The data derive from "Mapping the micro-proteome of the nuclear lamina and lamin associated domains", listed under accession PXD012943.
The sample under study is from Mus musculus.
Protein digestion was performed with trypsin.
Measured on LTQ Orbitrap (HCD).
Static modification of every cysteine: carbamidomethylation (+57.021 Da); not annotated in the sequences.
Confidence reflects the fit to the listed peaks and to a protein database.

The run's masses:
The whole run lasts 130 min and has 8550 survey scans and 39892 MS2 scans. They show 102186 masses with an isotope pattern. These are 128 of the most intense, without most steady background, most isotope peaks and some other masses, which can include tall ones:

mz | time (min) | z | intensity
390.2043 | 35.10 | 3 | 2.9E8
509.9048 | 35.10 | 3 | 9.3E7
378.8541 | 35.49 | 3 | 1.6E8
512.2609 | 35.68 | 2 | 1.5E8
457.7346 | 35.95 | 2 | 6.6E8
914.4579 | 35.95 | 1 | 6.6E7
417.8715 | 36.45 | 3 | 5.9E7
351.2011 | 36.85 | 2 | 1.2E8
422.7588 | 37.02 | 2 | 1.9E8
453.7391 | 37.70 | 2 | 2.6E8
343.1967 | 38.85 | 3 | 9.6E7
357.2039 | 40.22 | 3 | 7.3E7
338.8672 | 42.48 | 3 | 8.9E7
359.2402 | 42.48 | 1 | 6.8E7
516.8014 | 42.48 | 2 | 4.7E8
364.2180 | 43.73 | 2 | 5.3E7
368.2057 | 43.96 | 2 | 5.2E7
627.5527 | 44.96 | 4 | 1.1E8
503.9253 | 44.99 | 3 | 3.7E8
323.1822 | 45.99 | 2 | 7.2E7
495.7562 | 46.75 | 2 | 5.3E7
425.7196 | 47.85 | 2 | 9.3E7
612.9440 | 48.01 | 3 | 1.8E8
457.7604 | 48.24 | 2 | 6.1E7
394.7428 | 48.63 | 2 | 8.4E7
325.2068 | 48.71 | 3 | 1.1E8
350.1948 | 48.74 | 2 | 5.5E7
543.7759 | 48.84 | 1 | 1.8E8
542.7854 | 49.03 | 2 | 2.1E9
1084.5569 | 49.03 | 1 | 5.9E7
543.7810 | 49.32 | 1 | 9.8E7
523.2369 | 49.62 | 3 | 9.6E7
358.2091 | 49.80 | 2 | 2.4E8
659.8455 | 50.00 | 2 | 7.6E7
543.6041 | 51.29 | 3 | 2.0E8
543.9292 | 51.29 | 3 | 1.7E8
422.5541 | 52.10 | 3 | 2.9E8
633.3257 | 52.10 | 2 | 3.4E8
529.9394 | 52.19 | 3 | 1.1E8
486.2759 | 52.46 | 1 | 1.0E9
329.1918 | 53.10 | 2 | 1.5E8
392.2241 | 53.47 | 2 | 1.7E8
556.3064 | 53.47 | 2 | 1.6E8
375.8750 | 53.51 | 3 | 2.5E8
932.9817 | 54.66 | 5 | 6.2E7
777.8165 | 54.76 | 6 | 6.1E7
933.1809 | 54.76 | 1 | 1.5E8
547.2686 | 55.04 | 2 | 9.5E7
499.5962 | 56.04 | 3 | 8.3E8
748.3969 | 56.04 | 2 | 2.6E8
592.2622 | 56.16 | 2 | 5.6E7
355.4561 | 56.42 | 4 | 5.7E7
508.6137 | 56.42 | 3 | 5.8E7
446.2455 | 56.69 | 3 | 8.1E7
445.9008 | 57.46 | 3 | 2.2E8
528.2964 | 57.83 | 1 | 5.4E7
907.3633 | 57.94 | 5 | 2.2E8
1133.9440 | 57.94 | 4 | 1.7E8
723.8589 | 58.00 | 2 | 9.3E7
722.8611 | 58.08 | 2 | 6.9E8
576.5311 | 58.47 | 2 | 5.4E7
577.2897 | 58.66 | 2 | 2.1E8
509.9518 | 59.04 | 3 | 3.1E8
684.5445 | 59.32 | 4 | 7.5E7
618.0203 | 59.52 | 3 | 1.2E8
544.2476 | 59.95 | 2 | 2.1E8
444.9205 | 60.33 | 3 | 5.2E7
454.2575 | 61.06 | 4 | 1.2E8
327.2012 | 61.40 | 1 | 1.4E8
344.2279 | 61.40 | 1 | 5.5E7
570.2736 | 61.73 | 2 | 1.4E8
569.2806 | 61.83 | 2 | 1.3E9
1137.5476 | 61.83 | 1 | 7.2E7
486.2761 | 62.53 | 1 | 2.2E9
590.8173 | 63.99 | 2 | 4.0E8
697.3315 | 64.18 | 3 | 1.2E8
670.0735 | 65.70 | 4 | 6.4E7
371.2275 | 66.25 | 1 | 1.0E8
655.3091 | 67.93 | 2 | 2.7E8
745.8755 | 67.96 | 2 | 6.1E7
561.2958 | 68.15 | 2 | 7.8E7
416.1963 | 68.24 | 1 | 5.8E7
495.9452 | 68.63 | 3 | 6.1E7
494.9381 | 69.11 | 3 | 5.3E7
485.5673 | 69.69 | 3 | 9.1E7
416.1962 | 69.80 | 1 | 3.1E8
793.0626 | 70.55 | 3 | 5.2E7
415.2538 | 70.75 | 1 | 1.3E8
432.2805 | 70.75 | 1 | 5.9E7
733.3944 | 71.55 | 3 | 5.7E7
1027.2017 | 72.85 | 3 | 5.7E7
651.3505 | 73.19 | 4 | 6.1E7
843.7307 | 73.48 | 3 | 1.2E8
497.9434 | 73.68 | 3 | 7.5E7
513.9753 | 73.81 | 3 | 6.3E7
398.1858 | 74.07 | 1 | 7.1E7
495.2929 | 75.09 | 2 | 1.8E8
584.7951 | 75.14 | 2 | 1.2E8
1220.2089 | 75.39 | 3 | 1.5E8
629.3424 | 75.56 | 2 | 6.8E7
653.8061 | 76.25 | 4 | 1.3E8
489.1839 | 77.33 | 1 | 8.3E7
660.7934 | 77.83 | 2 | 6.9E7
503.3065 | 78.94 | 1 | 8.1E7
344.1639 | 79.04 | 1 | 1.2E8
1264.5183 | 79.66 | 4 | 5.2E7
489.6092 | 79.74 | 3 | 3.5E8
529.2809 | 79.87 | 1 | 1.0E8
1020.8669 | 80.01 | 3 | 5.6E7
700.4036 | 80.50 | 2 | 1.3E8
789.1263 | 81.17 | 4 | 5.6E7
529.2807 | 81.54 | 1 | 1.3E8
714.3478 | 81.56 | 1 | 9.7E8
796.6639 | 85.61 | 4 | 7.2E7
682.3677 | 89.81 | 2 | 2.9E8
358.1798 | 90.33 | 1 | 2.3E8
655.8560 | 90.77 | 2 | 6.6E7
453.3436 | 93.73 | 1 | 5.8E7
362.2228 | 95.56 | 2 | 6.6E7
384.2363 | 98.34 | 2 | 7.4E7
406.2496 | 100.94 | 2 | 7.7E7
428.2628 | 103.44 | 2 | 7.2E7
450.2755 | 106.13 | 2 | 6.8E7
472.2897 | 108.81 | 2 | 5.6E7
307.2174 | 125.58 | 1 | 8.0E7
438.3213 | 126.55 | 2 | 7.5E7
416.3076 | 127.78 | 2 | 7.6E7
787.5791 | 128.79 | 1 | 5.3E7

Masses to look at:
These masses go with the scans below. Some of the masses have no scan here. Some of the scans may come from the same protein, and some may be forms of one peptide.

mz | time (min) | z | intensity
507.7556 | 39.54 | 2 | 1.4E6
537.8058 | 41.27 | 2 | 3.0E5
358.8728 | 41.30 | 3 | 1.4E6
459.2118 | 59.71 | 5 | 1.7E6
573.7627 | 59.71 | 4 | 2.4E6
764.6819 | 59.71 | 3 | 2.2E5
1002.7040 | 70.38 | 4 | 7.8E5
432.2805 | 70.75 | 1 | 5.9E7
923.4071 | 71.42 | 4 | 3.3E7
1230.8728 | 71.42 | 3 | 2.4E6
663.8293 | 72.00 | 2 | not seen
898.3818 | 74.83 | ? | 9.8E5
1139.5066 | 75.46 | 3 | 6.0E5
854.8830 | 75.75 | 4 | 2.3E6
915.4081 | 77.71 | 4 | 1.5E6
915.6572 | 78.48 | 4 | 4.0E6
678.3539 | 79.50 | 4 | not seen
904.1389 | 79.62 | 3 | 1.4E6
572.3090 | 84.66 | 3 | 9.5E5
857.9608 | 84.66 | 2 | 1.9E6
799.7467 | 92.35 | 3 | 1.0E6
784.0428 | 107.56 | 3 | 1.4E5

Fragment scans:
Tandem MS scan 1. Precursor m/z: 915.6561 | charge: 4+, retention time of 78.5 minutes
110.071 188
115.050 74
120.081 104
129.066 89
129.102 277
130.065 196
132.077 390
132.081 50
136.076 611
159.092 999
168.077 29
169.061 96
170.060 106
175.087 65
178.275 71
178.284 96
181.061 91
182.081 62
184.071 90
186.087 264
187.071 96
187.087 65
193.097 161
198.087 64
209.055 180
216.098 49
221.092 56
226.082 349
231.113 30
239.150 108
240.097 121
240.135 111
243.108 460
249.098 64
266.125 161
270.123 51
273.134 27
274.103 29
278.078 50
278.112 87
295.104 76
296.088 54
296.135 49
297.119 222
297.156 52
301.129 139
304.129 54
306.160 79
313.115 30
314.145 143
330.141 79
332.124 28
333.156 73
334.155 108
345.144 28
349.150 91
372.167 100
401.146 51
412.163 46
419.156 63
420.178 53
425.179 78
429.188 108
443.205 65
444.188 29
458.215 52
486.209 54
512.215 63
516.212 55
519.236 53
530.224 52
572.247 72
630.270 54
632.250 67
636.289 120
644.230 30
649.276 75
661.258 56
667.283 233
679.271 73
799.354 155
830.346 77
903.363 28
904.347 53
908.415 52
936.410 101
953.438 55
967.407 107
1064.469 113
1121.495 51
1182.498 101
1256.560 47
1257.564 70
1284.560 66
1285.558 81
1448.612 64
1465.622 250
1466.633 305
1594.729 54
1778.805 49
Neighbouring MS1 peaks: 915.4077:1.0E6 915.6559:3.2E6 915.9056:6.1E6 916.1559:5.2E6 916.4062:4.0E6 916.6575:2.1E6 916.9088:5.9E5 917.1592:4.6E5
Suggested sequence: NQSQ(+0.98)GYNQWQQGQFWGQKPWSQHYHQGYY, 0.50 / NQSQGYN(+0.98)QWQQGQFWGQKPWSQHYHQGYY, 0.15 / NQSQGYNQWQQGQFWGQKPWSQHYHQGYY picked at isotope +1, 0.10
From: Heterogeneous nuclear ribonucleoprotein U (Hnrnpu, Q8VEK3), if the peptide is right
Interpreted peaks, assuming the first:
110.071	imm H
120.081	imm F
136.076	imm Y
159.092	imm W
182.081	y1
226.082	b2-17
243.108	b2
274.103	int SQ(+0.98)G
313.115	b3-17
314.145	int QQG
330.141	b3
333.156	int GQF
345.144	y2
349.150	int QGY
372.167	int WGQ
429.188	int NQW
443.205	int QWQ
486.209	int YHQG
512.215	y4-18
519.236	int GQFW
530.224	y4
636.289	int PWSQH
661.258	b6-18
667.283	y5
679.271	b6
799.354	int PWSQHY
830.346	y6
903.363	b8-18
904.347	b8-17
967.407	y7
1182.498	y9
1448.612	y11-17
1465.622	y11
1466.633	y11+i
1778.805	y14

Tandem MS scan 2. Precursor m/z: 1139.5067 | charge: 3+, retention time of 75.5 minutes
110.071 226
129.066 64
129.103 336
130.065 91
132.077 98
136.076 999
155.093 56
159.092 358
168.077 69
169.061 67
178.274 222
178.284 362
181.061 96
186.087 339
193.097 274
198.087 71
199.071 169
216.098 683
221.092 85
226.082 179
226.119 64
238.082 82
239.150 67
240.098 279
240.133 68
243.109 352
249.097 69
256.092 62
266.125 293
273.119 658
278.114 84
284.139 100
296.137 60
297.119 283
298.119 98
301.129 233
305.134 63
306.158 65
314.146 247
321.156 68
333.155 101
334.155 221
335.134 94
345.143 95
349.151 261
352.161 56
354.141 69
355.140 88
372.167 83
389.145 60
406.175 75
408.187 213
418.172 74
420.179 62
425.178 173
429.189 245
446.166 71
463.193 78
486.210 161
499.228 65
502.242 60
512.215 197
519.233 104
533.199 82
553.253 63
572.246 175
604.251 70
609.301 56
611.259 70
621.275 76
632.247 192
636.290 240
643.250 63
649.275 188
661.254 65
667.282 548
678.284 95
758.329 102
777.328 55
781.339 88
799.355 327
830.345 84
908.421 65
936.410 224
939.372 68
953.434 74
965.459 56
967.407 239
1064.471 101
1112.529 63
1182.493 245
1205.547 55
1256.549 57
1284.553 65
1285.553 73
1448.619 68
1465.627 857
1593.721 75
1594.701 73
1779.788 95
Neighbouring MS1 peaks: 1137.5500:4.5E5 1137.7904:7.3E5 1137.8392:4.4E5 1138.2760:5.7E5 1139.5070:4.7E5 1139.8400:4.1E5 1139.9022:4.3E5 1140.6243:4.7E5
Suggested sequence: SQGYNQWQQGQFWGQKPWSQHYHQGYY, 0.90
From: Heterogeneous nuclear ribonucleoprotein U (Hnrnpu, Q8VEK3)
Interpreted peaks:
110.071	imm H
136.076	imm Y
159.092	imm W
198.087	b2-18
199.071	b2-17
216.098	b2
256.092	b3-17
273.119	b3
314.146	int QQG
333.155	int GQF
335.134	int GYN
345.143	y2
349.151	int QGY
372.167	int WGQ
406.175	int YNQ
418.172	b4-18
429.189	int NQW
463.193	int QGYN
486.210	int YHQG
499.228	int PWSQ
512.215	y4-18
519.233	int GQFW
533.199	b5-17
636.290	int PWSQH
661.254	b6-17
667.282	y5
678.284	b6
799.355	int PWSQHY
830.345	y6
967.407	y7
1182.493	y9
1465.627	y11
1593.721	y12

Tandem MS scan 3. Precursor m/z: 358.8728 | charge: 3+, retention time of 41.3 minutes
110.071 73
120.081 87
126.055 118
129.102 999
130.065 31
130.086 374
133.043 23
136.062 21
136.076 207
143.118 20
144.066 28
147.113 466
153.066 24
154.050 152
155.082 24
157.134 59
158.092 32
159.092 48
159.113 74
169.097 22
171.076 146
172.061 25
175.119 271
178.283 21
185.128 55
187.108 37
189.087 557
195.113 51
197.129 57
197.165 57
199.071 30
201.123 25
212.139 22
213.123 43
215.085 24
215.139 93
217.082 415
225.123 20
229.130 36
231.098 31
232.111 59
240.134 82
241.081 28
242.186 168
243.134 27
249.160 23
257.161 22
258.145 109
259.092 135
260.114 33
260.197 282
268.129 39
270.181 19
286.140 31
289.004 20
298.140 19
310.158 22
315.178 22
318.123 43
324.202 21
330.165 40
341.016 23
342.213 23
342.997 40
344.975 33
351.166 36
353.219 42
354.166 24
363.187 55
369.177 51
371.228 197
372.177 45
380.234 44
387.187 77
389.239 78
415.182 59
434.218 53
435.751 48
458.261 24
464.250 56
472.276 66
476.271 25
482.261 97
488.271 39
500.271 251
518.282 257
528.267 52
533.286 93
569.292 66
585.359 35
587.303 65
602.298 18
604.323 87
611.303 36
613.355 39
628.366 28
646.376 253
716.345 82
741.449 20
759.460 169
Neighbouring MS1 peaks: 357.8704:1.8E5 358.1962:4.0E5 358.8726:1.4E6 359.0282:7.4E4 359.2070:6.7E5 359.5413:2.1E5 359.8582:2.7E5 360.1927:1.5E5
Suggested sequence: VSELKEELK, 0.99
From: Heterogeneous nuclear ribonucleoprotein U (Hnrnpu, Q8VEK3)
Interpreted peaks:
129.102	y1-18
130.086	y1-17
147.113	y1
159.113	a2
169.097	b2-18
187.108	b2
242.186	y2-18
260.197	y2
298.140	b3-18
315.178	y5-17^2
330.165	int SEL
354.166	int EEL-18
369.177	int KEE-18
371.228	y3-18
372.177	int EEL
380.234	y6^2
387.187	int KEE
389.239	y3
435.751	y7-18^2
458.261	int SELK
488.271	y8^2
500.271	y4-18
518.282	y4
628.366	y5-18
646.376	y5
741.449	y6-18
759.460	y6

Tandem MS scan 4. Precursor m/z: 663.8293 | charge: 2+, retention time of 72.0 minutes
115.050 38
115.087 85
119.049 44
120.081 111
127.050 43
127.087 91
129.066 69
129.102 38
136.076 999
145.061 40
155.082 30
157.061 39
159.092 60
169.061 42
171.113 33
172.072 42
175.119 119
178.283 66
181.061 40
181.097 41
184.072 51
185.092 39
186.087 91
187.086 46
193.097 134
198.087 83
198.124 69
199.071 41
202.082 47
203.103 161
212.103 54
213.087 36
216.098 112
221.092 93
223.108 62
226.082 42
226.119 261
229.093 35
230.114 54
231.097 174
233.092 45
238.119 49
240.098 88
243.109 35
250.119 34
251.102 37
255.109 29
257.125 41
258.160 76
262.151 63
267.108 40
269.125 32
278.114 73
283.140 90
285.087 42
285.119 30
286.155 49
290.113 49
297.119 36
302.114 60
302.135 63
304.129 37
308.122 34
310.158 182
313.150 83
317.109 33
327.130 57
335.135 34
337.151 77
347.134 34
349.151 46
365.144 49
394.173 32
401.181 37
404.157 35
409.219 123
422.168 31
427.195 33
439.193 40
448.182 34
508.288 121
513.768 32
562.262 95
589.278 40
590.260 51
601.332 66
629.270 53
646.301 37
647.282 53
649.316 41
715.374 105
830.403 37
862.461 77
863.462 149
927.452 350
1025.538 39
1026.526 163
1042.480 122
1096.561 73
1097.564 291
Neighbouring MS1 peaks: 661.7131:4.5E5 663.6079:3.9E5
Suggested sequence: TEAYK(+226.08)VFSR, 0.75
From: High mobility group protein 20A (Hmg20a, Q9DC33), if the peptide is right
Interpreted peaks:
120.081	imm F
136.076	imm Y
175.119	y1
203.103	a2
213.087	b2-18
231.097	b2
262.151	y2
302.135	b3
401.181	b5-18^2
409.219	y3
508.288	y4
589.278	int AYK(+226.08)
862.461	y5
1096.561	y7

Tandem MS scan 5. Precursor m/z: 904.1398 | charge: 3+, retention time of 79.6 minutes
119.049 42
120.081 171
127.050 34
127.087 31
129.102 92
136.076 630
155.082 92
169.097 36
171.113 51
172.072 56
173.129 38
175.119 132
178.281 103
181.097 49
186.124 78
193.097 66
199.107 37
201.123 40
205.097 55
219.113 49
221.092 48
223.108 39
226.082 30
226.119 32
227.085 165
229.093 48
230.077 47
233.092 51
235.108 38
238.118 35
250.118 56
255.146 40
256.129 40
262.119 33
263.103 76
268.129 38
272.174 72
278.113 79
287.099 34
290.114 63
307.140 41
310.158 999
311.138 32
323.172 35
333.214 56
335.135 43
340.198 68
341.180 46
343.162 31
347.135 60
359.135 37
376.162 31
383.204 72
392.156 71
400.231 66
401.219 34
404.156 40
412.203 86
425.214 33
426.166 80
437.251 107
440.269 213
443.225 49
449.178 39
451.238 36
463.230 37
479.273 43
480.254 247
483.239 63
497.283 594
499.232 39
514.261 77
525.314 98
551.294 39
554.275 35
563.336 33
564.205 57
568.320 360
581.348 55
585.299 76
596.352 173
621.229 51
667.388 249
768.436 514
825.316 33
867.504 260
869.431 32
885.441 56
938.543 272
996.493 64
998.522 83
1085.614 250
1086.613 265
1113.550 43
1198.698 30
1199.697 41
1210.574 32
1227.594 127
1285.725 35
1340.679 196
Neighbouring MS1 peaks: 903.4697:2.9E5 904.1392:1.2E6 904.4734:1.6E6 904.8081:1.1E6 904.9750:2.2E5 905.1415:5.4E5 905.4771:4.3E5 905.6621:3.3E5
Suggested sequence: GAGKEAAGK(+226.08)SSGPTSLFAVTVAPPGAR, 0.90
From: Heterogeneous nuclear ribonucleoprotein U (Hnrnpu, Q8VEK3)
Interpreted peaks:
120.081	imm F
175.119	y1
226.119	int PGA
238.118	int GPT-18
256.129	int GPT
323.172	int APPG
343.162	int SGPT
383.204	y4-17
400.231	y4
425.214	b5-18
443.225	b5
480.254	y5-17
483.239	int AGK(+226.08)
497.283	y5
499.232	int GK(+226.08)S
514.261	b6
551.294	y6-17
554.275	int AAGK(+226.08)
568.320	y6
585.299	b7
667.388	y7
768.436	y8
867.504	y9
938.543	y10
996.493	b9
1085.614	y11
1086.613	y11+i
1198.698	y12
1199.697	y12+i
1285.725	y13

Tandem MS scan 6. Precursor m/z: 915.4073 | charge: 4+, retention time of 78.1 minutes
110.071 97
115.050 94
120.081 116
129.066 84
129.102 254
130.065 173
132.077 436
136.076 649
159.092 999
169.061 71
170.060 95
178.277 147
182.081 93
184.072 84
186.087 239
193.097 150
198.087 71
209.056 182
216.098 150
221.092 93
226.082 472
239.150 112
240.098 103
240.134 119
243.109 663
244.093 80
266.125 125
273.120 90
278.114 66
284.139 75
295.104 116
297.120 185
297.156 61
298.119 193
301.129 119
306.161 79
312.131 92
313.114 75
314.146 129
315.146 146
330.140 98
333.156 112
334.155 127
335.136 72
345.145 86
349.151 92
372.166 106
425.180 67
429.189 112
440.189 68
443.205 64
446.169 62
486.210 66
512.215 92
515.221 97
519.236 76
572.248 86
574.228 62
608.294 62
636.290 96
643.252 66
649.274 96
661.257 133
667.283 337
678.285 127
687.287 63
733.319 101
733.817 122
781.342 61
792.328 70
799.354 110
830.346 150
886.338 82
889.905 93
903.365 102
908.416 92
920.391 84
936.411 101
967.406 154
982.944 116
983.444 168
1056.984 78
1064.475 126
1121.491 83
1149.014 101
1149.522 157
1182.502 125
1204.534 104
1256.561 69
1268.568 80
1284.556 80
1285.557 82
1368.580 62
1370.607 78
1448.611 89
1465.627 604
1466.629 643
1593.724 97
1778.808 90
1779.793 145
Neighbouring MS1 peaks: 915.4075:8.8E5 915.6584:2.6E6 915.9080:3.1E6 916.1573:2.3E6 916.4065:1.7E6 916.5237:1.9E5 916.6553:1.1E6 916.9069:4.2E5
Against scan 2, this peptide measures about 242.10 Da heavier. Recurring here: scan 2's y2, y5, y6, y7, y9, y11 and y12. Shifted by that mass: that scan's b3 to 515.221 (b5 here), b6 to 920.391 (b8 here).
Suggested sequence: NQSQGYNQWQQGQFWGQKPWSQHYHQGYY, 0.99
From: Heterogeneous nuclear ribonucleoprotein U (Hnrnpu, Q8VEK3)
Interpreted peaks:
110.071	imm H
120.081	imm F
136.076	imm Y
159.092	imm W
182.081	y1
186.087	int QG
193.097	int GY-28
198.087	int QS-18
216.098	int QS
221.092	int GY
226.082	b2-17
243.109	b2
266.125	int QH
273.120	int SQG
278.114	int YN
284.139	int PW
301.129	int HY
306.161	int FW-28
312.131	b3-18
313.114	b3-17
314.146	int QQG
315.146	int QW
330.140	b3
333.156	int GQF
334.155	int FW
335.136	int GYN
345.145	y2
349.151	int QGY
372.166	int WGQ
429.189	int NQW
440.189	b4-18
443.205	int QWQ
486.210	int YHQG
512.215	y4-18
515.221	b5
519.236	int GQFW
636.290	int PWSQH
661.257	b6-17
667.283	y5
678.285	b6
733.319	y11^2
733.817	y11^2+i
792.328	b7
799.354	int PWSQHY
830.346	y6
889.905	y14^2
903.365	b8-17
920.391	b8
967.406	y7
982.944	y15^2
983.444	y15^2+i
1149.014	y18^2
1149.522	y18^2+i
1182.502	y9
1204.534	y19-17^2
1268.568	y20-17^2
1368.580	y10
1448.611	y11-17
1465.627	y11
1466.629	y11+i
1593.724	y12
1778.808	y14

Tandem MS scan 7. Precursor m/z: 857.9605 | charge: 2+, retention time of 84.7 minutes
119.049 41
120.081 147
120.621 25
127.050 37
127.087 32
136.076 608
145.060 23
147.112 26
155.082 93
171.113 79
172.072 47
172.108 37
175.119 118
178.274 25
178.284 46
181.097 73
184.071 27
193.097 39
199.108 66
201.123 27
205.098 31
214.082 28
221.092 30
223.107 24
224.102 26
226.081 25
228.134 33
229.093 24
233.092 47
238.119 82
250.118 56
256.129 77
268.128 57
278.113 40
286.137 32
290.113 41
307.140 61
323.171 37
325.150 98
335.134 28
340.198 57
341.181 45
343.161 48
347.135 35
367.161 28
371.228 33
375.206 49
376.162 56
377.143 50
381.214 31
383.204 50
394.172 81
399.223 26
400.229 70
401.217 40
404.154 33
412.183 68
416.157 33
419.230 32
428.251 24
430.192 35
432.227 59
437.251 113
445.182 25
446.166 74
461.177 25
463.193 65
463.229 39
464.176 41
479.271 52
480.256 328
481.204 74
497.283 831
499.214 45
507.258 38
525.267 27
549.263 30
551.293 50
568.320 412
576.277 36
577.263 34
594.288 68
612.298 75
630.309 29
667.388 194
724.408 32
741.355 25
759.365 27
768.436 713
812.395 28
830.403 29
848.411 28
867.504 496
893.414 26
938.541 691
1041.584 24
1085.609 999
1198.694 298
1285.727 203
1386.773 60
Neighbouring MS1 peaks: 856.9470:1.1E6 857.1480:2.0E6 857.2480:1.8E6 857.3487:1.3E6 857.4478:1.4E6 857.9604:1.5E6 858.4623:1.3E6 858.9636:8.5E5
Against scan 5, the neutral mass is about 995.49 Da lighter. The peaks in common include scan 5's y6, y7, y8, y9, y10, y11, y12 and y13.
Suggested sequence: SSGPTSLFAVTVAPPGAR, 0.99
From: Heterogeneous nuclear ribonucleoprotein U (Hnrnpu, Q8VEK3)
Interpreted peaks:
120.081	imm F
127.050	int SG-18
127.087	int GP-28
145.060	int SG
155.082	int GP
171.113	int AV
175.119	y1
181.097	int PT-18
199.108	int PT
201.123	int SL
214.082	b3-18
238.119	int GPT-18
256.129	int GPT
268.128	int PTS-18
286.137	int PTS
323.171	int APPG
343.161	int SGPT
371.228	int AVTV
383.204	y4-17
399.223	int PTSL
400.229	y4
412.183	b5-18
419.230	int SLFA
430.192	b5
480.256	y5-17
497.283	y5
499.214	b6-18
551.293	y6-17
568.320	y6
612.298	b7-18
630.309	b7
667.388	y7
759.365	b8-18
768.436	y8
830.403	b9-18
848.411	b9
867.504	y9
938.541	y10
1085.609	y11
1198.694	y12
1285.727	y13
1386.773	y14

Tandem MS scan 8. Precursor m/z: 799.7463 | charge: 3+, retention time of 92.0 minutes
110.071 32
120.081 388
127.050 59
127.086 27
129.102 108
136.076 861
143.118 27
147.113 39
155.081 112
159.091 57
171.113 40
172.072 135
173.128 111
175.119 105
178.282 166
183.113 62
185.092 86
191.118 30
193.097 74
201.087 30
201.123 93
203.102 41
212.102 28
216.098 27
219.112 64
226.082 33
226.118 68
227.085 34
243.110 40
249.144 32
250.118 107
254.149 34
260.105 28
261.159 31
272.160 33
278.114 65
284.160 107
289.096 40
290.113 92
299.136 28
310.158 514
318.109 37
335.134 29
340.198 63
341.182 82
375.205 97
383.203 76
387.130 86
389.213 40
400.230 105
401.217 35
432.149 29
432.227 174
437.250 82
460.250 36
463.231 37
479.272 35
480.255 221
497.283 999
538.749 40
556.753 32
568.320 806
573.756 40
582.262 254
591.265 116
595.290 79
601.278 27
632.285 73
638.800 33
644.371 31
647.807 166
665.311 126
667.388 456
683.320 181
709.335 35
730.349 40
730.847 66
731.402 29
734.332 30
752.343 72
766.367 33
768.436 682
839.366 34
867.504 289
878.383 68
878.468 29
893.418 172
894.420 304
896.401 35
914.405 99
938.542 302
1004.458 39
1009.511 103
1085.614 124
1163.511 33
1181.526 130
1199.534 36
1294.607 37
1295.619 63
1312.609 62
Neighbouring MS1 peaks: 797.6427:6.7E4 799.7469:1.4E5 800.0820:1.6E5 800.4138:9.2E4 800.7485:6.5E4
Against scan 5, the neutral mass is about 313.18 Da lighter. Shared peaks include scan 5's y4, y5, y6, y7, y8, y9, y10 and y11. Shifted by that mass: that scan's b6 to 201.087 (b2 here), b9 to 683.320 (b5 here).
Suggested sequence: EAAGK(+226.08)SSGPTSLFAVTVAPPGAR, 0.90
From: Heterogeneous nuclear ribonucleoprotein U (Hnrnpu, Q8VEK3)
Interpreted peaks:
120.081	imm F
127.086	int GP-28
143.118	int AV-28
155.081	int GP
171.113	int AV
173.128	int SL-28
175.119	y1
183.113	int SL-18
191.118	int FA-28
201.087	b2
201.123	int SL
219.112	int FA
226.118	int PGA
249.144	y5^2
254.149	int AVT-18
261.159	int LF
272.160	int AVT
383.203	y4-17
400.230	y4
480.255	y5-17
497.283	y5
556.753	b10^2
568.320	y6
591.265	b11-18^2
647.807	b12-18^2
665.311	b5-18
667.388	y7
683.320	b5
730.349	b13^2
730.847	b13^2+i
752.343	b6-18
768.436	y8
839.366	b7-18
867.504	y9
896.401	b8-18
914.405	b8
938.542	y10
1085.614	y11
1181.526	b11-18
1199.534	b11
1294.607	b12-18
1312.609	b12

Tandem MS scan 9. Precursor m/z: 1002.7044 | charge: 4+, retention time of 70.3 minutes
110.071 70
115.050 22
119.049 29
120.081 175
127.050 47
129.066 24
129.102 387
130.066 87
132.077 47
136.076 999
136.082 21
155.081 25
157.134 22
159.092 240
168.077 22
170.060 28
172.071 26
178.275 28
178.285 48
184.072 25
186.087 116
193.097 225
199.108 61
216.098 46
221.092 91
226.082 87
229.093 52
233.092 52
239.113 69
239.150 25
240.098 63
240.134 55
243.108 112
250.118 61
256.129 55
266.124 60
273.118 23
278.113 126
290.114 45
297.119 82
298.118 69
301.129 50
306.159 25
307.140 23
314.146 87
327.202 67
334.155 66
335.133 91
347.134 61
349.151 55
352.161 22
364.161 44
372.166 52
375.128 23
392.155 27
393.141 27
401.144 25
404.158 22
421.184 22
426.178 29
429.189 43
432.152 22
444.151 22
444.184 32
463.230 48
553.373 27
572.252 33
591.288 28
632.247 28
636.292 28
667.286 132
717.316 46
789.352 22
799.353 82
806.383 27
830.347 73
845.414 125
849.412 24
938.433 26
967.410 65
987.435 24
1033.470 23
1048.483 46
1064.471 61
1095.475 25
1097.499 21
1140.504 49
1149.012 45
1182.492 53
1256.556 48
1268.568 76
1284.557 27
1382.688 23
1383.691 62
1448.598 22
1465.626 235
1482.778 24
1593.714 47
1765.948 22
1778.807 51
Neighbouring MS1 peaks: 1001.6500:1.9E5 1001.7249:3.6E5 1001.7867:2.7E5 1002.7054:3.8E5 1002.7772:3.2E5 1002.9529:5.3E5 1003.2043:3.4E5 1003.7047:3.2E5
Suggested sequence: GYKNQSQGYNQWQQGQFWGQKPWSQHYHQGYY picked at isotope +1, 0.90
From: Heterogeneous nuclear ribonucleoprotein U (Hnrnpu, Q8VEK3)
Interpreted peaks:
110.071	imm H
120.081	imm F
136.076	imm Y
159.092	imm W
186.087	int QG
193.097	a2
216.098	int QS
221.092	b2
243.108	int NQ
250.118	int YN-28
266.124	int QH
273.118	int SQG
278.113	int YN
301.129	int HY
306.159	int FW-28
314.146	int QQG
334.155	int FW
335.133	int GYN
349.151	int QGY
372.166	int WGQ
429.189	int NQW
463.230	b4
591.288	b5
636.292	int PWSQH
667.286	y5
789.352	b7-17
799.353	int PWSQHY
806.383	b7
830.347	y6
967.410	y7
1095.475	y8
1140.504	b10
1149.012	y18^2
1182.492	y9
1268.568	b11
1448.598	y11-17
1465.626	y11
1593.714	y12
1778.807	y14

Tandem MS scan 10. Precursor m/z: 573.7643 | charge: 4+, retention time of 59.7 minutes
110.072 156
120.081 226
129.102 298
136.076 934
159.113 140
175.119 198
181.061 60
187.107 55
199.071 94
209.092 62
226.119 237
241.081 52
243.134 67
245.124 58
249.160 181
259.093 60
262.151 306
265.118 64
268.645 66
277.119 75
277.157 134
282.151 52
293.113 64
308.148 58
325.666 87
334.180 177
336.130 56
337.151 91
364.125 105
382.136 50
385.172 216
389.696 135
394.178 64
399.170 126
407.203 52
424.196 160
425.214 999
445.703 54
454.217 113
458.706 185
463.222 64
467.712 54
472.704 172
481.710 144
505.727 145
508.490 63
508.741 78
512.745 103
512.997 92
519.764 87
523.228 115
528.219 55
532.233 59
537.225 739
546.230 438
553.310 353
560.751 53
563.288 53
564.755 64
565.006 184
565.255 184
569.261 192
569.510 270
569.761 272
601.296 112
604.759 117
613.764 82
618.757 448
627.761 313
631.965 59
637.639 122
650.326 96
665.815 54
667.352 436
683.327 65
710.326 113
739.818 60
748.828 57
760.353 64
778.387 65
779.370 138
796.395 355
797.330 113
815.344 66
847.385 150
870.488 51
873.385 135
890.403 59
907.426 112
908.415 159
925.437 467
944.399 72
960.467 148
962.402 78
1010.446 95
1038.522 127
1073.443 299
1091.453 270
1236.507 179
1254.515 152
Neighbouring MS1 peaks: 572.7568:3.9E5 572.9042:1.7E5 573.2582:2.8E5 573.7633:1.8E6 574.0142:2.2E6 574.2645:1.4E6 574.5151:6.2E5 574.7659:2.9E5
Suggested sequence: EDHGRGYFEYIEENKYSR, 0.99
From: Heterogeneous nuclear ribonucleoprotein U (Hnrnpu, Q8VEK3)
Interpreted peaks:
110.072	imm H
120.081	imm F
136.076	imm Y
175.119	y1
241.081	int EE-18
243.134	int IE
245.124	y2-17
259.093	int EE
262.151	y2
265.118	int EY-28
268.645	y4-17^2
277.119	int FE
277.157	y4^2
293.113	int EY
325.666	y5-17^2
334.180	y5^2
364.125	b3-18
382.136	b3
389.696	y6-18^2
399.170	b7-18^2
407.203	y3-18
425.214	y3
454.217	y7-18^2
463.222	y7^2
472.704	b8-18^2
481.710	b8^2
512.745	y16^4
512.997	y16^4+i
519.764	y8^2
537.225	b9-18^2
546.230	b9^2
553.310	y4
569.261	precursor-18^4
569.510	precursor-17^4
569.761	precursor-17^4+i
601.296	y9^2
618.757	b10-18^2
627.761	b10^2
637.639	y15^3
650.326	y5-17
665.815	y10^2
667.352	y5
683.327	y16^3
739.818	b12-18^2
748.828	b12^2
778.387	y6-18
779.370	y6-17
796.395	y6
797.330	b7-18
815.344	b7
907.426	y7-18
908.415	y7-17
925.437	y7
944.399	b8-18
962.402	b8
1038.522	y8
1073.443	b9-18
1091.453	b9
1236.507	b10-18
1254.515	b10

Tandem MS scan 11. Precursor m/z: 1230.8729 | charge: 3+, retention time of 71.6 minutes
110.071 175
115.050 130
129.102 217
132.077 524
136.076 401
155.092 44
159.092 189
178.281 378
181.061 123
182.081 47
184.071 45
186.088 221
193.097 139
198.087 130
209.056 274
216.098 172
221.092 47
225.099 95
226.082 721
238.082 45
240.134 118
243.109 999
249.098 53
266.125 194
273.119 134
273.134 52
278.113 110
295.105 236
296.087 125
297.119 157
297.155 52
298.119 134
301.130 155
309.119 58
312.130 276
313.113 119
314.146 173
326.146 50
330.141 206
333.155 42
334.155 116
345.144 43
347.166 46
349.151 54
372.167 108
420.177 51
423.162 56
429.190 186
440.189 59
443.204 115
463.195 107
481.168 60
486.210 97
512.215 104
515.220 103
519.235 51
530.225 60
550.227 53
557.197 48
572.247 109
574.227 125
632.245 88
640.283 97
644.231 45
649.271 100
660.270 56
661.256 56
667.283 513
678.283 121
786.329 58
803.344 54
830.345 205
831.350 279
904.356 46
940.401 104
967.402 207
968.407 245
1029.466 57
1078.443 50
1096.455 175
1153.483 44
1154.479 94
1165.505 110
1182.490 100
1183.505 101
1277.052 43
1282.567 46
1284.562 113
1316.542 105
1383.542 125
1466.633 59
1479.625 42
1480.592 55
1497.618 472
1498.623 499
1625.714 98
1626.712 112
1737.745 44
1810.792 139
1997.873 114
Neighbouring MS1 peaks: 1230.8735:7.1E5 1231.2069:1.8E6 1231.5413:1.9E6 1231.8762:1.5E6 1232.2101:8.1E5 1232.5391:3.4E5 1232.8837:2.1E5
Against scan 6, this peptide measures about 32.00 Da heavier. Shared peaks include scan 6's b5, b6, y1, y2, y5, y6, y7 and y9. Moved by the same mass: that scan's y11 to 1497.618, y12 to 1625.714, y14 to 1810.792.
Suggested sequence: NQSQGYNQWQQGQFWGQKPW(+31.99)SQHYHQGYY, 0.90
From: Heterogeneous nuclear ribonucleoprotein U (Hnrnpu, Q8VEK3)
Interpreted peaks:
110.071	imm H
136.076	imm Y
159.092	imm W
182.081	y1
186.088	int QG
193.097	int GY-28
198.087	int QS-18
216.098	int QS
221.092	int GY
225.099	b2-18
226.082	b2-17
243.109	b2
266.125	int QH
273.119	int SQG
273.134	int HY-28
278.113	int YN
301.130	int HY
312.130	b3-18
313.113	b3-17
314.146	int QQG
330.141	b3
333.155	int GQF
334.155	int FW
345.144	y2
349.151	int QGY
372.167	int WGQ
429.190	int NQW
440.189	b4-18
443.204	int QWQ
463.195	int QGYN
486.210	int YHQG
512.215	y4-18
515.220	b5
519.235	int GQFW
530.225	y4
660.270	b6-18
661.256	b6-17
667.283	y5
678.283	b6
830.345	y6
967.402	y7
968.407	y7+i
1078.443	y8-17
1182.490	y9
1284.562	y20-17^2
1383.542	y10-17
1480.592	y11-17
1497.618	y11
1498.623	y11+i
1625.714	y12
1626.712	y12+i
1810.792	y14

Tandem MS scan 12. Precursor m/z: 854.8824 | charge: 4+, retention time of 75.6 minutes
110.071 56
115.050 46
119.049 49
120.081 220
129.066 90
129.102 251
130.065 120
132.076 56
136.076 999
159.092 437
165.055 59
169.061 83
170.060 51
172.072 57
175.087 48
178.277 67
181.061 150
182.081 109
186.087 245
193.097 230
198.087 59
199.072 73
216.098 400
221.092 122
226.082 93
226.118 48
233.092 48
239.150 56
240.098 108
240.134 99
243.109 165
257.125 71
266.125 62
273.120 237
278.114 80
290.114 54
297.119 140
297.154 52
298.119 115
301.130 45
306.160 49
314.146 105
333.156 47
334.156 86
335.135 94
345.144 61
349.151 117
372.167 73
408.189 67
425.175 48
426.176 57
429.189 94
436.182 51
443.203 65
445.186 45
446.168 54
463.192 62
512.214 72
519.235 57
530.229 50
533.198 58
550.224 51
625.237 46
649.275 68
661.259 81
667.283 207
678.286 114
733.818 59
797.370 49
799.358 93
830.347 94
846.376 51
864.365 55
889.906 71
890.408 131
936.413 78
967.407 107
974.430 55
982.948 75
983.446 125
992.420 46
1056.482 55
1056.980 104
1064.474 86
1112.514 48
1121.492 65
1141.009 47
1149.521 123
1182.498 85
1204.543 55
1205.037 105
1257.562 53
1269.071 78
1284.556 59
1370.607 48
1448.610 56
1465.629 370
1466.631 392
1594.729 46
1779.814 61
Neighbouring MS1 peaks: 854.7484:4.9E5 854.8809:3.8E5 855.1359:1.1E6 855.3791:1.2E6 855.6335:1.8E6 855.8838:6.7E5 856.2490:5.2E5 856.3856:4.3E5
Same neutral mass as scan 2, in a different charge state and at about the same time. Recurring here: scan 2's b3, b6, y2, y5, y6, y7, y9 and y11.
Suggested sequence: SQGYNQWQQGQFWGQKPWSQHYHQGYY, 0.99
From: Heterogeneous nuclear ribonucleoprotein U (Hnrnpu, Q8VEK3)
Interpreted peaks:
110.071	imm H
120.081	imm F
136.076	imm Y
159.092	imm W
182.081	y1
186.087	int QG
193.097	int GY-28
198.087	b2-18
199.072	b2-17
216.098	b2
221.092	int GY
243.109	int NQ
257.125	int QQ
266.125	int QH
273.120	b3
278.114	int YN
301.130	int HY
306.160	int FW-28
314.146	int QQG
333.156	int GQF
334.156	int FW
335.135	int GYN
345.144	y2
349.151	int QGY
372.167	int WGQ
408.189	a4
429.189	int NQW
436.182	b4
443.203	int QWQ
463.192	int QGYN
512.214	y4-18
519.235	int GQFW
530.229	y4
533.198	b5-17
550.224	b5
661.259	b6-17
667.283	y5
678.286	b6
797.370	y12^2
799.358	int PWSQHY
830.347	y6
864.365	b7
889.906	y14^2
890.408	y14^2+i
967.407	y7
982.948	y15^2
983.446	y15^2+i
992.420	b8
1056.482	y16^2
1056.980	y16^2+i
1182.498	y9
1204.543	y19-17^2
1205.037	y19-17^2+i
1448.610	y11-17
1465.629	y11
1466.631	y11+i

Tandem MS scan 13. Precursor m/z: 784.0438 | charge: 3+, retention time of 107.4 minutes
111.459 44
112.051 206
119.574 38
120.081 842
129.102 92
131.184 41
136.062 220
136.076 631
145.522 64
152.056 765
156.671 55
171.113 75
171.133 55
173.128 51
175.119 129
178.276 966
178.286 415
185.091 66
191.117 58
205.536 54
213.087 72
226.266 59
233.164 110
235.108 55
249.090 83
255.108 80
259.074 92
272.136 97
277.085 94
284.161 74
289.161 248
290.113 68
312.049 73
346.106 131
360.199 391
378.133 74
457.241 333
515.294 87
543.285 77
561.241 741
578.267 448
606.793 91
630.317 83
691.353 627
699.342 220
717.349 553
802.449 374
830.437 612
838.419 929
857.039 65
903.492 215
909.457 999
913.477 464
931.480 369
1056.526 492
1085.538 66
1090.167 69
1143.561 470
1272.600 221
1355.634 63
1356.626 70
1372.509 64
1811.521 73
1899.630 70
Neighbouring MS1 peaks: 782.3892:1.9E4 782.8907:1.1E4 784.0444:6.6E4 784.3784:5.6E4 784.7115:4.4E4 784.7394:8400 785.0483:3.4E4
Suggested sequence: DRLSASSLTM(+15.99)ESFAFLW(+31.99)AGGR, 0.90
From: Heterogeneous nuclear ribonucleoprotein U (Hnrnpu, Q8VEK3)
Interpreted peaks:
120.081	imm F
175.119	y1
235.108	int SF
249.090	int TM(+15.99)
255.108	b2-17
259.074	int M(+15.99)E-18
272.136	b2
277.085	int M(+15.99)E
289.161	y3
290.113	int W(+31.99)A
360.199	y4
378.133	int TM(+15.99)E
457.241	b9-18^2
515.294	a5
543.285	b5
561.241	y5-17
578.267	y5
630.317	b6
691.353	y6
699.342	b7-18
717.349	b7
830.437	b8
838.419	y7
903.492	a9
909.457	y8
913.477	b9-18
931.480	b9
1056.526	y9
1143.561	y10
1272.600	y11
1355.634	y12-64

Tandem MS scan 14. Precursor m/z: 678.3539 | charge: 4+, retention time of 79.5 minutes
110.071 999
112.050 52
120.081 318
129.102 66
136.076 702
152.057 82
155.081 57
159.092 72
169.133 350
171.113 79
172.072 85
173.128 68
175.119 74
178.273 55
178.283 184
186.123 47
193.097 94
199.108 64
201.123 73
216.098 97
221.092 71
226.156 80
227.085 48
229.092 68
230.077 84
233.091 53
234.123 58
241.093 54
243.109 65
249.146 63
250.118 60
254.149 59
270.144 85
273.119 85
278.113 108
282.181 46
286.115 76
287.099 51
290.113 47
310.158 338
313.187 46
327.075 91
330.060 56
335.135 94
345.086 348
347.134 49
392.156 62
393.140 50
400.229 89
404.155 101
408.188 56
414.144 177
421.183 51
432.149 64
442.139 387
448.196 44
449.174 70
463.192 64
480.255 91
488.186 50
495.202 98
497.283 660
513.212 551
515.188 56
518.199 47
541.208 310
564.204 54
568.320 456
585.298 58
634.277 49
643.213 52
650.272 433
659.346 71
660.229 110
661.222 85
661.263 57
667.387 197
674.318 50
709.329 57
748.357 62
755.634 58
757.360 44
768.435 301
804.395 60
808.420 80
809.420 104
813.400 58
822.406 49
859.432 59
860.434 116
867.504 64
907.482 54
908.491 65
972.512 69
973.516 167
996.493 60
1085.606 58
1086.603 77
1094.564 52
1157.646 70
Suggested sequence: GAGKEAAGK(+226.08)SSGPTSLFAVTVAPPGAR, 0.35
From: Heterogeneous nuclear ribonucleoprotein U (Hnrnpu, Q8VEK3), if the peptide is right
Interpreted peaks:
120.081	imm F
175.119	y1
249.146	y5^2
400.229	y4
480.255	y5-17
497.283	y5
568.320	y6
585.298	b7
667.387	y7
768.435	y8
804.395	b16-18^2
813.400	b16^2
867.504	y9
996.493	b9
1085.606	y11
1086.603	y11+i

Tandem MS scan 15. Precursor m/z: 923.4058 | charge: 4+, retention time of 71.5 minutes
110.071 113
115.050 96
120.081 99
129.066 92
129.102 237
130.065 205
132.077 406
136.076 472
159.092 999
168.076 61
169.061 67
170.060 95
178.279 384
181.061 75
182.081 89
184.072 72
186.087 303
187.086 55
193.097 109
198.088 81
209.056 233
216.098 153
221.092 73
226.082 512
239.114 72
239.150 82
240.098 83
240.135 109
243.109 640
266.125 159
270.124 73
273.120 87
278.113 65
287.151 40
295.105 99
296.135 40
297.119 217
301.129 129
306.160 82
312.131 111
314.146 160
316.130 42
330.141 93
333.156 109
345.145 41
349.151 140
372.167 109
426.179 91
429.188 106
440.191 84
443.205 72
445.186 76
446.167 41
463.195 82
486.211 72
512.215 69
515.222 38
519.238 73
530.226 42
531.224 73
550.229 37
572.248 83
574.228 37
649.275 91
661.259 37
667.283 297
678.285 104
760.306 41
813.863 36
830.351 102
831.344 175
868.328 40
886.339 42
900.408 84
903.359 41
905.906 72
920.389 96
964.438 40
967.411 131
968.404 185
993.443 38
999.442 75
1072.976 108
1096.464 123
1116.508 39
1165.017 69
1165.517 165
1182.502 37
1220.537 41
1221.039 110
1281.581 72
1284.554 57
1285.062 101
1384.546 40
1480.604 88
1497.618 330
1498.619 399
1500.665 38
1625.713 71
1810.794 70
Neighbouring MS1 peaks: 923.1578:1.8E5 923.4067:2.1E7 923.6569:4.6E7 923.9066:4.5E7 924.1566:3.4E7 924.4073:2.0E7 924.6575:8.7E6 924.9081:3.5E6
The same neutral mass as scan 11, at another charge and at about the same time. Recurring here: scan 11's y4, y5, y6, y7, y9, y11, y12 and y14.
Suggested sequence: NQSQGYNQWQQGQFWGQKPW(+31.99)SQHYHQGYY, 0.85
From: Heterogeneous nuclear ribonucleoprotein U (Hnrnpu, Q8VEK3)
Interpreted peaks:
110.071	imm H
120.081	imm F
136.076	imm Y
159.092	imm W
182.081	y1
226.082	b2-17
243.109	b2
273.120	int SQG
312.131	b3-18
314.146	int QQG
330.141	b3
333.156	int GQF
345.145	y2
349.151	int QGY
372.167	int WGQ
429.188	int NQW
440.191	b4-18
443.205	int QWQ
463.195	int QGYN
486.211	int YHQG
512.215	y4-18
515.222	b5
519.238	int GQFW
530.226	y4
531.224	int PW(+31.99)SQ
661.259	b6-17
667.283	y5
678.285	b6
830.351	y6
831.344	int PW(+31.99)SQHY
903.359	b8-17
905.906	y14^2
920.389	b8
967.411	y7
1165.017	y18^2
1165.517	y18^2+i
1182.502	y9
1220.537	y19-17^2
1221.039	y19-17^2+i
1284.554	y20-17^2
1285.062	y20-17^2+i
1480.604	y11-17
1497.618	y11
1498.619	y11+i
1625.713	y12
1810.794	y14

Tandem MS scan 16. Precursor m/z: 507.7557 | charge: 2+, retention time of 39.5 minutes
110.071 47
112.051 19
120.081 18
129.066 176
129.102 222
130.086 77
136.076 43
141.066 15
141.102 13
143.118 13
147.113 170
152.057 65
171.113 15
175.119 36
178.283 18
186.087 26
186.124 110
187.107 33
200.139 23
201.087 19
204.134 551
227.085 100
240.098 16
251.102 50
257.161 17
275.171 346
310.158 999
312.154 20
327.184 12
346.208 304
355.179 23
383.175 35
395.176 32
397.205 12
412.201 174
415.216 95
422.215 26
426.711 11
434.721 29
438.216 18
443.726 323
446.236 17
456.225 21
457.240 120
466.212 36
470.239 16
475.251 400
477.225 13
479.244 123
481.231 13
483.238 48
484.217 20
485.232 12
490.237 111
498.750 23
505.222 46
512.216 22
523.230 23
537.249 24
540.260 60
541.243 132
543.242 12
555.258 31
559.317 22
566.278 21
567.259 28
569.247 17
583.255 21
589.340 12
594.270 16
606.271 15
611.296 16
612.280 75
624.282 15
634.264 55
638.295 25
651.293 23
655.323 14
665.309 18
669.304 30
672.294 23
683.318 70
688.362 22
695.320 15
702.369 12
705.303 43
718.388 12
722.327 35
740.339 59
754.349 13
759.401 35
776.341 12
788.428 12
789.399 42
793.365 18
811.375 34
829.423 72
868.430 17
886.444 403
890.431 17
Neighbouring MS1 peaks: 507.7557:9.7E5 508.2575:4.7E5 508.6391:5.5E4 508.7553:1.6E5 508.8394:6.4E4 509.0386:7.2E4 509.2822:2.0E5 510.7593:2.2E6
Suggested sequence: GAGK(+226.08)EAAGK, 0.90
From: Heterogeneous nuclear ribonucleoprotein U (Hnrnpu, Q8VEK3)
Interpreted peaks:
129.066	b2
129.102	y1-18
130.086	y1-17
147.113	y1
186.087	b3
186.124	y2-18
187.107	y2-17
201.087	int EA
204.134	y2
257.161	y3-18
275.171	y3
346.208	y4
412.201	int GK(+226.08)
415.216	y6^2
434.721	y7-18^2
443.726	y7^2
457.240	y5-18
470.239	y8-18^2
475.251	y5
479.244	y8^2
483.238	int AGK(+226.08)
498.750	precursor-18^2
523.230	b4-17
537.249	int K(+226.08)EA-18
540.260	b4
541.243	int GK(+226.08)E
555.258	int K(+226.08)EA
612.280	int AGK(+226.08)E
651.293	b5-18
669.304	b5
722.327	b6-18
740.339	b6
793.365	b7-18
811.375	b7
829.423	y6
868.430	y7-18
886.444	y7

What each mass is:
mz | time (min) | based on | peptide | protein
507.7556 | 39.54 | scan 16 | GAGK(+226.08)EAAGK | Hnrnpu
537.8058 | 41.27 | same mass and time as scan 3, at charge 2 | VSELKEELK | Hnrnpu
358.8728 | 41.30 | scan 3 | VSELKEELK | Hnrnpu
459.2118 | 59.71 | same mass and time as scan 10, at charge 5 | EDHGRGYFEYIEENKYSR | Hnrnpu
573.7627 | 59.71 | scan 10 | EDHGRGYFEYIEENKYSR | Hnrnpu
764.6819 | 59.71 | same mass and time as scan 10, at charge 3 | EDHGRGYFEYIEENKYSR | Hnrnpu
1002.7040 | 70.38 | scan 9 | GYKNQSQGYNQWQQGQFWGQKPWSQHYHQGYY picked at isotope +1 | Hnrnpu
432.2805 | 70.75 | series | probably an ethoxylated polymer, in a series with steps of C2H4O | -
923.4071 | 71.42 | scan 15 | NQSQGYNQWQQGQFWGQKPW(+31.99)SQHYHQGYY | Hnrnpu
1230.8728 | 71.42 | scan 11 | NQSQGYNQWQQGQFWGQKPW(+31.99)SQHYHQGYY | Hnrnpu
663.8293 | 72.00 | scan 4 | TEAYK(+226.08)VFSR (uncertain) | Hmg20a, if the peptide is right
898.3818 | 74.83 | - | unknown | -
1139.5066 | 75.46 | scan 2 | SQGYNQWQQGQFWGQKPWSQHYHQGYY | Hnrnpu
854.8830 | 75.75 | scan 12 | SQGYNQWQQGQFWGQKPWSQHYHQGYY | Hnrnpu
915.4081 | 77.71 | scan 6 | NQSQGYNQWQQGQFWGQKPWSQHYHQGYY | Hnrnpu
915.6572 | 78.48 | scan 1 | NQSQ(+0.98)GYNQWQQGQFWGQKPWSQHYHQGYY (uncertain) | Hnrnpu, if the peptide is right
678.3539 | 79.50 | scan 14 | GAGKEAAGK(+226.08)SSGPTSLFAVTVAPPGAR (only a guess) | Hnrnpu, if the peptide is right
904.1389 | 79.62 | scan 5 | GAGKEAAGK(+226.08)SSGPTSLFAVTVAPPGAR | Hnrnpu
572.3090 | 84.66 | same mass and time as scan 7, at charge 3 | SSGPTSLFAVTVAPPGAR | Hnrnpu
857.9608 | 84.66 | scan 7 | SSGPTSLFAVTVAPPGAR | Hnrnpu
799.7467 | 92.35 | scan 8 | EAAGK(+226.08)SSGPTSLFAVTVAPPGAR | Hnrnpu
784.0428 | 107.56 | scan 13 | DRLSASSLTM(+15.99)ESFAFLW(+31.99)AGGR | Hnrnpu

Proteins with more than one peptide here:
- Scans 2, 3, 5, 6, 7, 8, 9, 10, 11, 12, 13, 15 and 16: 10 peptides of Heterogeneous nuclear ribonucleoprotein U (Hnrnpu, Q8VEK3). These scans cover residues 13-21, 173-199, 227-244, 280-300 and 769-800 of its 800 residues. Scans 1 and 14 may belong here too.